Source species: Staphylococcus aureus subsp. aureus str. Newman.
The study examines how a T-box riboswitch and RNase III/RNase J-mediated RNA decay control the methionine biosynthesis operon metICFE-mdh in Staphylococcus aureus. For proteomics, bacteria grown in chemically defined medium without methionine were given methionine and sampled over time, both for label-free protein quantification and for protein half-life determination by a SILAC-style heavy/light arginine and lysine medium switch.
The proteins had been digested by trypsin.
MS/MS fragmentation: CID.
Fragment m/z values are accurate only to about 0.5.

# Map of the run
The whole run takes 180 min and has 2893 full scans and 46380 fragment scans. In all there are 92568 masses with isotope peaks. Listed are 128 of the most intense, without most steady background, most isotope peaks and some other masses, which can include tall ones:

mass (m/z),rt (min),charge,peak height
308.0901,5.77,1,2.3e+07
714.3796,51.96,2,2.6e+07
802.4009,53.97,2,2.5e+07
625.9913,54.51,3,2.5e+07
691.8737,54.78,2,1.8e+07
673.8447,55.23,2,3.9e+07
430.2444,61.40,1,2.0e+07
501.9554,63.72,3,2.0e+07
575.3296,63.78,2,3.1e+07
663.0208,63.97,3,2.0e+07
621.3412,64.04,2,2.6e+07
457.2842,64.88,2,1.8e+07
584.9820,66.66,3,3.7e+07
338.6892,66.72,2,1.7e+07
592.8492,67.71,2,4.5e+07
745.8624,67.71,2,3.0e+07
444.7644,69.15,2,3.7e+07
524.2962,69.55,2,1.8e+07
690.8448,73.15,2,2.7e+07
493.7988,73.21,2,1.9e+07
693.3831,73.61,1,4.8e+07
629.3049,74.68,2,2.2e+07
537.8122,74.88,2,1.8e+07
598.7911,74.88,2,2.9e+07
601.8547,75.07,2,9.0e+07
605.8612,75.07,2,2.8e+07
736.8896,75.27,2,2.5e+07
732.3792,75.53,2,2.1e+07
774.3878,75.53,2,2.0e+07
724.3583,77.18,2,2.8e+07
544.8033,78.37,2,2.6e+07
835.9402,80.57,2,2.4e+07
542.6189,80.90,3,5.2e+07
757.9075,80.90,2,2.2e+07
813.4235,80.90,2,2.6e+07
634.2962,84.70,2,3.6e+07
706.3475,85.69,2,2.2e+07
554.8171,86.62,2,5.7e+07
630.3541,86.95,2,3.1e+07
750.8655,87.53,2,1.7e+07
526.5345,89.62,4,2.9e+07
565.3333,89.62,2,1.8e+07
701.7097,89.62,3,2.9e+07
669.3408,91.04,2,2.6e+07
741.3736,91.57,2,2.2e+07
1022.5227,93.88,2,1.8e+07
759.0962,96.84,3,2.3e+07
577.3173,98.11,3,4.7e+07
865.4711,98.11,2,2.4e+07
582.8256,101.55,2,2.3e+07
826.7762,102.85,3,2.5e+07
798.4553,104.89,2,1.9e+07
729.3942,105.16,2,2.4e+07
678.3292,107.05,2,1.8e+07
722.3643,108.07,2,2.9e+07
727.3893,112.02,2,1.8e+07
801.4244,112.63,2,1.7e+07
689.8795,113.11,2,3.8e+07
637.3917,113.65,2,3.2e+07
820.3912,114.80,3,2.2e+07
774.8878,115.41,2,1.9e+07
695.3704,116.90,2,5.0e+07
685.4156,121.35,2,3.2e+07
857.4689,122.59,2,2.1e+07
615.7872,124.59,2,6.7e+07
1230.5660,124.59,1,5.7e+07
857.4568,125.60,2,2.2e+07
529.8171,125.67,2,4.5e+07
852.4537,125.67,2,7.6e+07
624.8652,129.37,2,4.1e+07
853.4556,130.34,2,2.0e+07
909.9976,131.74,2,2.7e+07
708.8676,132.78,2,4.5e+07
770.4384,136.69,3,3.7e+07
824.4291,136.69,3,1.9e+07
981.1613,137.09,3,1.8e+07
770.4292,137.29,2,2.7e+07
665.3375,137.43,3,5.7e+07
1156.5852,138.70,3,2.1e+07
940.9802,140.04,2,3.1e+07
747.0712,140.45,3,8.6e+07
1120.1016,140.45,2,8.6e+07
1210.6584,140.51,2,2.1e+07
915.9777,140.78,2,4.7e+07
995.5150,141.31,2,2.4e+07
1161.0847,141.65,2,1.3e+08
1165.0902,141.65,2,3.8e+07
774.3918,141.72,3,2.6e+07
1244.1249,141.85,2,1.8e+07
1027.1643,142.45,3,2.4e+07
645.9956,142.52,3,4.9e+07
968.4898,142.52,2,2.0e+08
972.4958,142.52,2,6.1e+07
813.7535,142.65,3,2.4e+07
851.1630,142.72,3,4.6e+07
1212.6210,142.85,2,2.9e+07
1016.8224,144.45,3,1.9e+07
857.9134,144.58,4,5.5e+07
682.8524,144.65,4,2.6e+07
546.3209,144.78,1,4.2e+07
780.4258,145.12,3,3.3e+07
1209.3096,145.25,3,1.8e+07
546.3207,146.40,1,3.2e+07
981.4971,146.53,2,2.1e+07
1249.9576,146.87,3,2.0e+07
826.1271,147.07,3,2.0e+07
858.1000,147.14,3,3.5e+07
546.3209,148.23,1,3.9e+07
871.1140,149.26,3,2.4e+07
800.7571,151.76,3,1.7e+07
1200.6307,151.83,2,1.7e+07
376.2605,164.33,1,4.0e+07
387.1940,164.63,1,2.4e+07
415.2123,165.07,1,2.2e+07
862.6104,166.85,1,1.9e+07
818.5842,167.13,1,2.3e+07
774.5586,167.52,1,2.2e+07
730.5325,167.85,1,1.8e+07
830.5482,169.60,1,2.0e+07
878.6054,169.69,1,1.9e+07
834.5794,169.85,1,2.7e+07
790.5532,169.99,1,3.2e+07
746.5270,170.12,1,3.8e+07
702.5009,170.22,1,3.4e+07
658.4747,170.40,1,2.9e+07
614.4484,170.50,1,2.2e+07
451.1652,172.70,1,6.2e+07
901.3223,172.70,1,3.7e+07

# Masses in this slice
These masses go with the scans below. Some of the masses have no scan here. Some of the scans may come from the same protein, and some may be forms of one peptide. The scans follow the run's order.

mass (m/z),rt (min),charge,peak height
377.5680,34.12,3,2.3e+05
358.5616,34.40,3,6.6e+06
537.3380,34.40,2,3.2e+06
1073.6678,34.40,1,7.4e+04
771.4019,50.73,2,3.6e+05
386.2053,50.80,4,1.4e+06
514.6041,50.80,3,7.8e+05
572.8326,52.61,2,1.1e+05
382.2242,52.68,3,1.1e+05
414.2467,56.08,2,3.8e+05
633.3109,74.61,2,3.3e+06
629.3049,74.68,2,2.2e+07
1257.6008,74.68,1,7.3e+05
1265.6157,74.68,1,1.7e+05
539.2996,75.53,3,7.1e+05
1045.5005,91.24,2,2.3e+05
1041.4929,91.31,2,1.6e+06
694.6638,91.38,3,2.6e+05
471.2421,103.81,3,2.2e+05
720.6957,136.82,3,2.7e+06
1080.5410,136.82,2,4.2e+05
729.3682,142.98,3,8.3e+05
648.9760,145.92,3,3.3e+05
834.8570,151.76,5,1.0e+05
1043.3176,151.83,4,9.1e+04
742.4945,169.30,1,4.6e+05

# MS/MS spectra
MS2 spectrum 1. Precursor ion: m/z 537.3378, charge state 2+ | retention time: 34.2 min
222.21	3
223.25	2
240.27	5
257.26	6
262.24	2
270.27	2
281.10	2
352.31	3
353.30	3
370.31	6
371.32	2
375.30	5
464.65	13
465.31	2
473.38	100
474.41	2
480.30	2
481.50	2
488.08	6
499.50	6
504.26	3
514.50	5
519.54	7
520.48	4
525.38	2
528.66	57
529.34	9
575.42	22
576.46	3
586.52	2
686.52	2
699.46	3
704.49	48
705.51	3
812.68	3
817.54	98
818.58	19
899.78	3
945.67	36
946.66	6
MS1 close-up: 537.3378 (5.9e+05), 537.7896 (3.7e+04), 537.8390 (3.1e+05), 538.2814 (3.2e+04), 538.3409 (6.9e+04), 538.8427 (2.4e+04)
Match: KKIESLLSR (very high, 99%)
Peaks accounted for:
| m/z | ion |
|---|---|
| 240.27 | b2-NH3 |
| 257.26 | b2 |
| 262.24 | y2 |
| 352.31 | b3-H2O |
| 353.30 | b3-NH3 |
| 370.31 | b3 |
| 371.32 | b3 M+1 |
| 375.30 | y3 |
| 464.65 | y8-H2O^2 |
| 473.38 | y8^2 |
| 499.50 | b4 |
| 528.66 | precursor-H2O^2 |
| 575.42 | y5 |
| 576.46 | y5 M+1 |
| 586.52 | b5 |
| 699.46 | b6 |
| 704.49 | y6 |
| 705.51 | y6 M+1 |
| 812.68 | b7 |
| 817.54 | y7 |
| 818.58 | y7 M+1 |
| 945.67 | y8 |
| 946.66 | y8 M+1 |

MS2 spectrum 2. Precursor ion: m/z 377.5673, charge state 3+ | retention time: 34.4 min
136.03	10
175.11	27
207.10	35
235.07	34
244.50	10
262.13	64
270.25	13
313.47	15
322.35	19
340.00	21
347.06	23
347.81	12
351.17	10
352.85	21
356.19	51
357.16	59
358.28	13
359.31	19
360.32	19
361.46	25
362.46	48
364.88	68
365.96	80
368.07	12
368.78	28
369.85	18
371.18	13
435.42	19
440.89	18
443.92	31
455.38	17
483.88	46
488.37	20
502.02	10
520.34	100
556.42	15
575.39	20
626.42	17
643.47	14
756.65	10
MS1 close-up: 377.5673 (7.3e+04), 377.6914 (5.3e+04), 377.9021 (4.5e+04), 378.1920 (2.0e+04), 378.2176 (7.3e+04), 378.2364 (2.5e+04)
Match: KK(+57.02)IESLLSR (very low, 30%); or (+57.02)-KKIESLLSR (very low, 25%); or KKIE(+57.02)SLLSR (very low, 15%); or K(+57.02)KIESLLSR (very low, 5%)
Fragments explained for the leading candidate:
| m/z | ion |
|---|---|
| 175.11 | y1 |
| 262.13 | y2 |
| 322.35 | b5^2 |
| 352.85 | y6^2 |
| 435.42 | b7^2 |
| 488.37 | y4 |
| 502.02 | y8^2 |
| 556.42 | b4 |
| 575.39 | y5 |
| 643.47 | b5 |
| 756.65 | b6 |

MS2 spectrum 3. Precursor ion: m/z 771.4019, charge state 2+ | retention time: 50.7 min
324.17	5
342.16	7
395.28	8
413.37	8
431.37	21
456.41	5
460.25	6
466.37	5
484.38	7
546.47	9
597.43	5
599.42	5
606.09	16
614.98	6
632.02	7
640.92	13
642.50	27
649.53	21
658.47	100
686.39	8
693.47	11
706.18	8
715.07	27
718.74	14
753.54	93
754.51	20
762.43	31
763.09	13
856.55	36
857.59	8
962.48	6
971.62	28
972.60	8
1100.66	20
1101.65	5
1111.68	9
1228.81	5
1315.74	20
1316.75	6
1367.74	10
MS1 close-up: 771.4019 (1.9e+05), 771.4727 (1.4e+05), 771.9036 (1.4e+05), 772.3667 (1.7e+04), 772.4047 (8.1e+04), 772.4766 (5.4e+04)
Match: ILSQEDYFDKKR (very high, 99%)
Peaks accounted for:
| m/z | ion |
|---|---|
| 413.37 | y3-H2O |
| 431.37 | y3 |
| 546.47 | y4 |
| 606.09 | y9-H2O^2 |
| 614.98 | y9^2 |
| 649.53 | y10-H2O^2 |
| 658.47 | y10^2 |
| 686.39 | b6 |
| 693.47 | y5 |
| 706.18 | y11-H2O^2 |
| 715.07 | y11^2 |
| 762.43 | precursor-H2O^2 |
| 856.55 | y6 |
| 857.59 | y6 M+1 |
| 971.62 | y7 |
| 972.60 | y7 M+1 |
| 1100.66 | y8 |
| 1101.65 | y8 M+1 |
| 1111.68 | b9 |
| 1228.81 | y9 |
| 1315.74 | y10 |
| 1316.75 | y10 M+1 |
| 1367.74 | b11 |

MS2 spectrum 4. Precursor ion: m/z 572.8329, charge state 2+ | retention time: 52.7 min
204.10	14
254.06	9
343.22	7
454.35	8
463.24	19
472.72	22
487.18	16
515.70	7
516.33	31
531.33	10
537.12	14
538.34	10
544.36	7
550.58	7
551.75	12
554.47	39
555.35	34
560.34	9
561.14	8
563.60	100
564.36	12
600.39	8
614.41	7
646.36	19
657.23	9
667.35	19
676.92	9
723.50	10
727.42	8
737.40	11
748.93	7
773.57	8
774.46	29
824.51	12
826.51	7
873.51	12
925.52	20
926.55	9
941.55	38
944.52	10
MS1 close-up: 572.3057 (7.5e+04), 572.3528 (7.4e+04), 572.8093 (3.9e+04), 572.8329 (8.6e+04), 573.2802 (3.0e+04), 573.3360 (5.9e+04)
Match: LSAVKDIVDGK (very high, 99%)
Peaks accounted for:
| m/z | ion |
|---|---|
| 204.10 | y2 |
| 343.22 | a4 |
| 472.72 | y9^2 |
| 516.33 | y10^2 |
| 531.33 | y5 |
| 563.60 | precursor-H2O^2 |
| 614.41 | b6 |
| 646.36 | y6 |
| 727.42 | b7 |
| 774.46 | y7 |
| 826.51 | b8 |
| 873.51 | y8 |
| 941.55 | b9 |
| 944.52 | y9 |

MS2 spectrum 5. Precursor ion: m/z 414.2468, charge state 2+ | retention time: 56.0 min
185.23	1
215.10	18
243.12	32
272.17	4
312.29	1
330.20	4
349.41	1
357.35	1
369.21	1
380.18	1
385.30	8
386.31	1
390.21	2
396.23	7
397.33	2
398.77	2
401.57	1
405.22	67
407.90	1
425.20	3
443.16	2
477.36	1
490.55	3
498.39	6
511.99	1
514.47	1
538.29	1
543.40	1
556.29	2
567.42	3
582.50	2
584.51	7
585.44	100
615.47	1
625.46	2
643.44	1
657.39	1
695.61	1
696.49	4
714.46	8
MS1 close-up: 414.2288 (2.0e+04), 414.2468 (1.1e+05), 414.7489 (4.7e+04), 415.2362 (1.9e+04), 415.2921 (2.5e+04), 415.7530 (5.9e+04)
Match: IESLLSR(+10.01) (very high, 99%)
Peaks accounted for:
| m/z | ion |
|---|---|
| 215.10 | a2 |
| 243.12 | b2 |
| 272.17 | y2 |
| 330.20 | b3 |
| 385.30 | y3 |
| 386.31 | y3 M+1 |
| 405.22 | precursor-H2O^2 |
| 425.20 | b4-H2O |
| 498.39 | y4 |
| 556.29 | b5 |
| 567.42 | y5-H2O |
| 585.44 | y5 |
| 625.46 | b6-H2O |
| 696.49 | y6-H2O |
| 714.46 | y6 |

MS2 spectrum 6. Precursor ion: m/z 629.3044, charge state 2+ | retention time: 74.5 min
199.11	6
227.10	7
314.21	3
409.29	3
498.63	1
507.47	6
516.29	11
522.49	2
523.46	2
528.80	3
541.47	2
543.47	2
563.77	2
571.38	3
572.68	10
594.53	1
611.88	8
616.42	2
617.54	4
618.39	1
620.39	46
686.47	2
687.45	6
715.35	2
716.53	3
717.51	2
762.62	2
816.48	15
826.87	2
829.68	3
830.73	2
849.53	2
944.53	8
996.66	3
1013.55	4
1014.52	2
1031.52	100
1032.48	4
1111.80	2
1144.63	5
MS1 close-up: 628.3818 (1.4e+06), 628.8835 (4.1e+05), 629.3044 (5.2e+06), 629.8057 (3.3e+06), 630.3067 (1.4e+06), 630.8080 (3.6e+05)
Relative to scan 3, the neutral mass is about 284.19 Da lighter. Recurring here: scan 3's b6. Shifted by that mass: scan 3's y5 to 409.29 (y3 here), y7 to 687.45 (y5 here), y8 to 816.48 (y6 here), y9 to 944.53 (y7 here), y10 to 1031.52 (y8 here).
Match: ILSQEDYFDK (very high, 99%)
Peaks accounted for:
| m/z | ion |
|---|---|
| 314.21 | b3 |
| 409.29 | y3 |
| 507.47 | y8-H2O^2 |
| 516.29 | y8^2 |
| 543.47 | a5 |
| 571.38 | b5 |
| 572.68 | y9^2 |
| 620.39 | precursor-H2O^2 |
| 686.47 | b6 |
| 687.45 | y5 |
| 816.48 | y6 |
| 849.53 | b7 |
| 944.53 | y7 |
| 996.66 | b8 |
| 1013.55 | y8-H2O |
| 1031.52 | y8 |
| 1032.48 | y8 M+1 |
| 1144.63 | y9 |

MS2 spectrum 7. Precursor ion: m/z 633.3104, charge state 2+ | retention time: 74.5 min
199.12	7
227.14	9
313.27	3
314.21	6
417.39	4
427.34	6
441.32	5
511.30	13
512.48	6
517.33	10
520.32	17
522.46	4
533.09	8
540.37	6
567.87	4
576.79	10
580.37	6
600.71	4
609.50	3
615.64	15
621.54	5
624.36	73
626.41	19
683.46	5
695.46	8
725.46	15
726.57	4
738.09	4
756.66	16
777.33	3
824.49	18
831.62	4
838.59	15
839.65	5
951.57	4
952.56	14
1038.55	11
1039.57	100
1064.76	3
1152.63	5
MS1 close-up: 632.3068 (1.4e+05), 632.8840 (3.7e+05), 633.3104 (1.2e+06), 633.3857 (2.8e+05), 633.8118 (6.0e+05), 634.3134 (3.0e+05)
Relative to scan 6, this peptide measures about 8.01 Da heavier. The peaks in common include that scan's b3. Shifted by that mass: scan 6's y3 to 417.39, y5 to 695.46, y6 to 824.49, y7 to 952.56, y8 to 1039.57.
Match: ILSQEDYFDK(+8.01) (very high, 99%)
Peaks accounted for:
| m/z | ion |
|---|---|
| 227.14 | b2 |
| 314.21 | b3 |
| 417.39 | y3 |
| 511.30 | y8-H2O^2 |
| 520.32 | y8^2 |
| 567.87 | y9-H2O^2 |
| 576.79 | y9^2 |
| 580.37 | y4 |
| 624.36 | precursor-H2O^2 |
| 695.46 | y5 |
| 824.49 | y6 |
| 831.62 | b7-H2O |
| 952.56 | y7 |
| 1039.57 | y8 |
| 1152.63 | y9 |

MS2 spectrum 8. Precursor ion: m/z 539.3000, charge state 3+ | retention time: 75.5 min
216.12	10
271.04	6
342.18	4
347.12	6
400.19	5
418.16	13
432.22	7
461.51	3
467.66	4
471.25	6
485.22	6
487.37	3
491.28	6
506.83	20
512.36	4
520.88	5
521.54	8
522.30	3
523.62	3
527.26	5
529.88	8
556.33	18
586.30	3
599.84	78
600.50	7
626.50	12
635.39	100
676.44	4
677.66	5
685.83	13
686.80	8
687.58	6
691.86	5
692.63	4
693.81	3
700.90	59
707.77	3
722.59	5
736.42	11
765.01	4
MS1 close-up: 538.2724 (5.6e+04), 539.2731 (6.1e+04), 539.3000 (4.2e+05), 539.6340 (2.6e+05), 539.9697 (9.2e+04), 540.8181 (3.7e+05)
Match: SGAMASVAPIISEVKR (very high, 99%)
Peaks accounted for:
| m/z | ion |
|---|---|
| 216.12 | b3 |
| 347.12 | b4 |
| 418.16 | b5 |
| 471.25 | y8^2 |
| 506.83 | y9^2 |
| 556.33 | y10^2 |
| 586.30 | b7-H2O |
| 599.84 | y11^2 |
| 626.50 | y12-H2O^2 |
| 635.39 | y12^2 |
| 700.90 | y13^2 |
| 736.42 | y14^2 |
| 765.01 | y15^2 |

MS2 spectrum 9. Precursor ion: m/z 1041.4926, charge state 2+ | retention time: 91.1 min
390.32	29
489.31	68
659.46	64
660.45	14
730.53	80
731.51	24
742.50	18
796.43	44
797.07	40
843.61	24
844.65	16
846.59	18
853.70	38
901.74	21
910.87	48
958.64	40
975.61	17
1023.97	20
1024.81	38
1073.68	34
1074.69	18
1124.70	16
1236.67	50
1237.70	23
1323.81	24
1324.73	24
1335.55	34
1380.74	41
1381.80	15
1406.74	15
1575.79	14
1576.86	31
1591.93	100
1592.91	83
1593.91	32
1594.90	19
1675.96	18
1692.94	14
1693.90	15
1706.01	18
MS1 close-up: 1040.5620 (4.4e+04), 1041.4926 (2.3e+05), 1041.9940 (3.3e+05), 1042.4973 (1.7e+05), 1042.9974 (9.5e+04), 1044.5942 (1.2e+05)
Match: YVNNPNGSYDDIAGIVNEK (very high, 99%)
Peaks accounted for:
| m/z | ion |
|---|---|
| 390.32 | y3 |
| 489.31 | y4 |
| 659.46 | y6 |
| 660.45 | y6 M+1 |
| 730.53 | y7 |
| 731.51 | y7 M+1 |
| 742.50 | b7-NH3 |
| 796.43 | y15^2 |
| 843.61 | y8 |
| 844.65 | y8 M+1 |
| 846.59 | b8 |
| 853.70 | y16^2 |
| 901.74 | y17-H2O^2 |
| 910.87 | y17^2 |
| 958.64 | y9 |
| 1073.68 | y10 |
| 1074.69 | y10 M+1 |
| 1124.70 | b10 |
| 1236.67 | y11 |
| 1237.70 | y11 M+1 |
| 1323.81 | y12 |
| 1324.73 | a12 |
| 1380.74 | y13 |
| 1381.80 | y13 M+1 |
| 1406.74 | b13-NH3 |
| 1575.79 | b15-H2O |
| 1591.93 | y15 |
| 1592.91 | y15 M+1 |
| 1675.96 | b16-NH3 |
| 1692.94 | b16 |
| 1693.90 | b16 M+1 |
| 1706.01 | y16 |

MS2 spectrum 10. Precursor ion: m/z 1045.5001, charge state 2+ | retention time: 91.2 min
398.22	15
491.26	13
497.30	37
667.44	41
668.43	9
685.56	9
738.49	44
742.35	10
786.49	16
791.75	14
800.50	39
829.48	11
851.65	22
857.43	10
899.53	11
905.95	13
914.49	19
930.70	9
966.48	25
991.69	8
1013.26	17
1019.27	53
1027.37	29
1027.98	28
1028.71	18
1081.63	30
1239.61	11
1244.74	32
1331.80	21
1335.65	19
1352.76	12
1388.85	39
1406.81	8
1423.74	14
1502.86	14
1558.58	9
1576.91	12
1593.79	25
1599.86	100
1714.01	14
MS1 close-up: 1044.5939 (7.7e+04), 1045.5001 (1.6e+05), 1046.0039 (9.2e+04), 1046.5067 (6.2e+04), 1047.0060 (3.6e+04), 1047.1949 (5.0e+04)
Compared with scan 9, the neutral mass is about 8.01 Da heavier. Shifted by that mass: that scan's y3 to 398.22, y4 to 497.30, y6 to 667.44, y7 to 738.49, y8 to 851.65.
Match: YVNNPNGSYDDIAGIVNEK(+8.01) (very high, 99%)
Peaks accounted for:
| m/z | ion |
|---|---|
| 398.22 | y3 |
| 491.26 | b4 |
| 497.30 | y4 |
| 667.44 | y6 |
| 668.43 | y6 M+1 |
| 685.56 | b6-NH3 |
| 738.49 | y7 |
| 742.35 | b7-NH3 |
| 800.50 | y15^2 |
| 829.48 | b8-NH3 |
| 851.65 | y8 |
| 857.43 | y16^2 |
| 914.49 | y17^2 |
| 966.48 | y9 |
| 991.69 | b9-H2O |
| 1081.63 | y10 |
| 1239.61 | b11 |
| 1244.74 | y11 |
| 1331.80 | y12 |
| 1335.65 | b12-NH3 |
| 1352.76 | b12 |
| 1388.85 | y13 |
| 1406.81 | b13-NH3 |
| 1423.74 | b13 |
| 1502.86 | y14 |
| 1576.91 | b15-NH3 |
| 1593.79 | b15 |
| 1599.86 | y15 |
| 1714.01 | y16 |

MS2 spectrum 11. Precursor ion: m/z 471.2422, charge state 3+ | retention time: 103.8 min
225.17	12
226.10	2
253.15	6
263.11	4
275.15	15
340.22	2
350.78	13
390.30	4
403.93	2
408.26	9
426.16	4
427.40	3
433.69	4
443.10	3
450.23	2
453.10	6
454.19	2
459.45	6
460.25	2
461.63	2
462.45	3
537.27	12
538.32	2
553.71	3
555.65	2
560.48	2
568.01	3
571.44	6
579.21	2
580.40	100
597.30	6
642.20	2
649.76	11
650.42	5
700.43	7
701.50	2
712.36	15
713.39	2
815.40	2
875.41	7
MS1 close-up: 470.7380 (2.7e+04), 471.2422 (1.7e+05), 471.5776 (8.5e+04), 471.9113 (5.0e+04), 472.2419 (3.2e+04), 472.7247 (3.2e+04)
Match: (+26.02)-ILSQEDYFDKK (moderate, 80%)
Peaks accounted for:
| m/z | ion |
|---|---|
| 225.17 | a2 |
| 253.15 | b2 |
| 275.15 | y2 |
| 340.22 | b3 |
| 350.78 | y5^2 |
| 390.30 | y3 |
| 408.26 | y6^2 |
| 450.23 | b4-H2O |
| 537.27 | y4 |
| 538.32 | y4 M+1 |
| 580.40 | y9^2 |
| 597.30 | b5 |
| 700.43 | y5 |
| 701.50 | y5 M+1 |
| 712.36 | b6 |
| 713.39 | b6 M+1 |
| 815.40 | y6 |
| 875.41 | b7 |

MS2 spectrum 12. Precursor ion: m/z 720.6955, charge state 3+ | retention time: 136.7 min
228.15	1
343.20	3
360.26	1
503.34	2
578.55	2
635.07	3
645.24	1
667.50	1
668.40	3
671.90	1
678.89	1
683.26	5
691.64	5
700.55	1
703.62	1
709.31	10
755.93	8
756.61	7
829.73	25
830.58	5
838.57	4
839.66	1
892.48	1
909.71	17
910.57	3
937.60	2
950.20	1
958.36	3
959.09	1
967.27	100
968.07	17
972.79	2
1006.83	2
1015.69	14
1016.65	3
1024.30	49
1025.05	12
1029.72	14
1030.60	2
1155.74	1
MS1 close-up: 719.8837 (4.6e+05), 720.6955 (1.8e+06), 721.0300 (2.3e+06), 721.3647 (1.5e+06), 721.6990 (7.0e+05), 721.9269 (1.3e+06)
Match: INDC(+57.02)FELLSMVTYADKLK (very high, 99%)
Peaks accounted for:
| m/z | ion |
|---|---|
| 228.15 | b2 |
| 343.20 | b3 |
| 635.07 | y11^2 |
| 691.64 | y12^2 |
| 755.93 | y13^2 |
| 829.73 | y14^2 or b14^2 |
| 838.57 | y7 |
| 839.66 | y7 M+1 |
| 892.48 | b7 |
| 909.71 | y15^2 |
| 937.60 | y8 |
| 967.27 | y16^2 |
| 1024.30 | y17^2 |

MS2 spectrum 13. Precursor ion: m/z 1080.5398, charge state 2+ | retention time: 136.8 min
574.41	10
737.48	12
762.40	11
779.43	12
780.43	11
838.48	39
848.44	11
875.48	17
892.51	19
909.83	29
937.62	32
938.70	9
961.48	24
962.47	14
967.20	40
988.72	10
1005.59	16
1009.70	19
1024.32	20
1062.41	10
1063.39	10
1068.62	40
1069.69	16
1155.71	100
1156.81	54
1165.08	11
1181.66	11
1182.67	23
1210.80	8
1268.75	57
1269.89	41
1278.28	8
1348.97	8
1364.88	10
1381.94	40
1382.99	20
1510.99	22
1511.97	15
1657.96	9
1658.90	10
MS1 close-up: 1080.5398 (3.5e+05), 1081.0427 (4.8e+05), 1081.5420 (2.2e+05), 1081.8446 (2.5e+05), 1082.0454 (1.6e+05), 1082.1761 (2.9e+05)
Same neutral mass as scan 12, in a different charge state and at about the same time. Recurring here: that scan's b7, y7, y8, y15^2, y16^2 and y17^2.
Match: INDC(+57.02)FELLSMVTYADKLK (very high, 99%)
Peaks accounted for:
| m/z | ion |
|---|---|
| 574.41 | y5 |
| 737.48 | y6 |
| 762.40 | b6-NH3 |
| 779.43 | b6 |
| 838.48 | y7 |
| 875.48 | b7-NH3 |
| 892.51 | b7 |
| 909.83 | y15^2 |
| 937.62 | y8 |
| 938.70 | y8 M+1 |
| 967.20 | y16^2 |
| 1005.59 | b8 |
| 1024.32 | y17^2 |
| 1068.62 | y9 |
| 1069.69 | y9 M+1 |
| 1155.71 | y10 |
| 1156.81 | y10 M+1 |
| 1268.75 | y11 |
| 1269.89 | y11 M+1 |
| 1364.88 | y12-NH3 |
| 1381.94 | y12 |
| 1382.99 | y12 M+1 |
| 1510.99 | y13 |
| 1511.97 | y13 M+1 |
| 1657.96 | y14 |
| 1658.90 | y14 M+1 |

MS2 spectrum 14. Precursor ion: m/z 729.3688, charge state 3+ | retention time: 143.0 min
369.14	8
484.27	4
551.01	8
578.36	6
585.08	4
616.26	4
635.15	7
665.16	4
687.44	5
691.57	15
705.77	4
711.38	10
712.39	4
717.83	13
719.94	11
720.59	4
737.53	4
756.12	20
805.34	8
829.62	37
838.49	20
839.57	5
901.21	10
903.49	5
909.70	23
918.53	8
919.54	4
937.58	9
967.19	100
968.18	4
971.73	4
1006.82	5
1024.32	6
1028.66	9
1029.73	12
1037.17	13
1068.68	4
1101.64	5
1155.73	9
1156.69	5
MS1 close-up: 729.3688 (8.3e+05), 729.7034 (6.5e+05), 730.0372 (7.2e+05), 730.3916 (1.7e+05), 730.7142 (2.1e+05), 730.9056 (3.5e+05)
Relative to scan 13, the neutral mass is about 26.02 Da heavier. Shared peaks include that scan's y6, y7, y8, y9, y10, y15^2, y16^2 and y17^2. Shifted by that mass: that scan's b6 to 805.34, b7 to 918.53.
Match: (+26.02)-INDC(+57.02)FELLSMVTYADKLK (moderate, 80%)
Peaks accounted for:
| m/z | ion |
|---|---|
| 369.14 | b3 |
| 551.01 | b9-H2O^2 |
| 578.36 | y10^2 |
| 616.26 | b10-H2O^2 |
| 635.15 | y11^2 |
| 691.57 | y12^2 |
| 737.53 | y6 |
| 756.12 | y13^2 |
| 805.34 | b6 |
| 829.62 | y14^2 |
| 838.49 | y7 |
| 839.57 | y7 M+1 |
| 909.70 | y15^2 |
| 918.53 | b7 |
| 937.58 | y8 |
| 967.19 | y16^2 |
| 1024.32 | y17^2 |
| 1068.68 | y9 |
| 1155.73 | y10 |
| 1156.69 | y10 M+1 |

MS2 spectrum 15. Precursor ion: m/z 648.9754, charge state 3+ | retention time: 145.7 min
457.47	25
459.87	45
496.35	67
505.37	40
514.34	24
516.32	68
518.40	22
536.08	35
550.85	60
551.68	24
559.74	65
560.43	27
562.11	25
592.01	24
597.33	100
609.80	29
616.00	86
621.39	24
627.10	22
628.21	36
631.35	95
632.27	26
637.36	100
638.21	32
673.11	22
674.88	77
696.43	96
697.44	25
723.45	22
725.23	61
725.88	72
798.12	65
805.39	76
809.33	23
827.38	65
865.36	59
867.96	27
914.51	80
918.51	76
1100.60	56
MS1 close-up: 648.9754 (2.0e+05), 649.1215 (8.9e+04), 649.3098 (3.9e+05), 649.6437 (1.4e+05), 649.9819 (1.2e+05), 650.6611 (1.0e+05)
Match: (+26.02)-INDC(+57.02)FELLSMVTYADK (very low, 30%)
Peaks accounted for:
| m/z | ion |
|---|---|
| 496.35 | y4 |
| 514.34 | y9^2 |
| 516.32 | b8^2 |
| 550.85 | b9-H2O^2 |
| 559.74 | b9^2 |
| 597.33 | y5 |
| 674.88 | b11^2 |
| 696.43 | y6 |
| 697.44 | y6 M+1 |
| 725.23 | b12^2 |
| 798.12 | b13-H2O^2 |
| 805.39 | b6 |
| 827.38 | y7 |
| 914.51 | y8 |
| 918.51 | b7 |

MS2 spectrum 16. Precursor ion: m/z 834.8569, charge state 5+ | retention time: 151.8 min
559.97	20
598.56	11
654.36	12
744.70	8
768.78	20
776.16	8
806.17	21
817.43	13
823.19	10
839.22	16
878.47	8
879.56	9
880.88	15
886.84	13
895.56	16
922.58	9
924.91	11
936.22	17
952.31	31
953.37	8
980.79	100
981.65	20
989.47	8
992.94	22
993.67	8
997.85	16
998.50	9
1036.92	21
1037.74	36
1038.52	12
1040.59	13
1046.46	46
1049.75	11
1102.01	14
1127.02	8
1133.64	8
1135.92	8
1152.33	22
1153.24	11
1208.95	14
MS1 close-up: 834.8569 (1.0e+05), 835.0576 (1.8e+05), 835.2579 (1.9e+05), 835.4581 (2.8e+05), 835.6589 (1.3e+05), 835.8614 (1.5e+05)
Match: LAAEGKPVLGVC(+57.02)NGFQILTEIGLLPGALLHNDSHLFISR (high, 90%)
Peaks accounted for:
| m/z | ion |
|---|---|
| 598.56 | b12^2 |
| 839.22 | y15^2 |
| 879.56 | b9 |
| 895.56 | y16^2 |
| 952.31 | y17^2 |
| 980.79 | y18^2 |
| 1049.75 | b20^2 |
| 1102.01 | y20^2 |
| 1133.64 | b33^3 |
| 1135.92 | y31^3 |
| 1152.33 | y21^2 |
| 1208.95 | y22^2 |

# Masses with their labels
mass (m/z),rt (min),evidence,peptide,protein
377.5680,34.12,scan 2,KK(+57.02)IESLLSR (only a guess),"sarA, if the peptide is right"
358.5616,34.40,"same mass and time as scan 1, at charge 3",KKIESLLSR,sarA
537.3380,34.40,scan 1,KKIESLLSR,sarA
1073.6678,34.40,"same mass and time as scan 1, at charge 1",KKIESLLSR,sarA
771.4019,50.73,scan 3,ILSQEDYFDKKR,sarA
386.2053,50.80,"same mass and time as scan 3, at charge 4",ILSQEDYFDKKR,sarA
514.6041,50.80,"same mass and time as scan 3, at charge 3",ILSQEDYFDKKR,sarA
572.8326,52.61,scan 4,LSAVKDIVDGK,purF
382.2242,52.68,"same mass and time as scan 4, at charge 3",LSAVKDIVDGK,purF
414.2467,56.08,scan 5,IESLLSR(+10.01),sarA
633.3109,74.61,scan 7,ILSQEDYFDK(+8.01),sarA
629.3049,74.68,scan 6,ILSQEDYFDK,sarA
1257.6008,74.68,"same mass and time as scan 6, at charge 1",ILSQEDYFDK,sarA
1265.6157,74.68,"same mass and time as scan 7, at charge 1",ILSQEDYFDK(+8.01),sarA
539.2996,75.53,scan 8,SGAMASVAPIISEVKR,purQ
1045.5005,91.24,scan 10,YVNNPNGSYDDIAGIVNEK(+8.01),purQ
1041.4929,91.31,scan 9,YVNNPNGSYDDIAGIVNEK,purQ
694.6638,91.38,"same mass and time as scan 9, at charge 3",YVNNPNGSYDDIAGIVNEK,purQ
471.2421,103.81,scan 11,(+26.02)-ILSQEDYFDKK (uncertain),"sarA, if the peptide is right"
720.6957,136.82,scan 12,INDC(+57.02)FELLSMVTYADKLK,sarA
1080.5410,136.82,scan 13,INDC(+57.02)FELLSMVTYADKLK,sarA
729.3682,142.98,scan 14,(+26.02)-INDC(+57.02)FELLSMVTYADKLK (uncertain),"sarA, if the peptide is right"
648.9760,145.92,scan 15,(+26.02)-INDC(+57.02)FELLSMVTYADK (only a guess),"sarA, if the peptide is right"
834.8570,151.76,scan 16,LAAEGKPVLGVC(+57.02)NGFQILTEIGLLPGALLHNDSHLFISR,a variant or close relative of purQ
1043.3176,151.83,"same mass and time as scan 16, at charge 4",LAAEGKPVLGVC(+57.02)NGFQILTEIGLLPGALLHNDSHLFISR,a variant or close relative of purQ
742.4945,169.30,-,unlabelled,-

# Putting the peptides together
- Scans 1, 3, 5, 6, 7, 12 and 13: 5 peptides of Transcriptional regulator SarA (sarA, A6QES8). These scans cover residues 6-23, 73-84 and 102-110 of its 124 residues. Scans 2, 11, 14 and 15 may belong here too.
- Scans 8, 9, 10 and 16: 3 peptides of Phosphoribosylformylglycinamidine synthase subunit PurQ (purQ, P65904) or of its close relatives.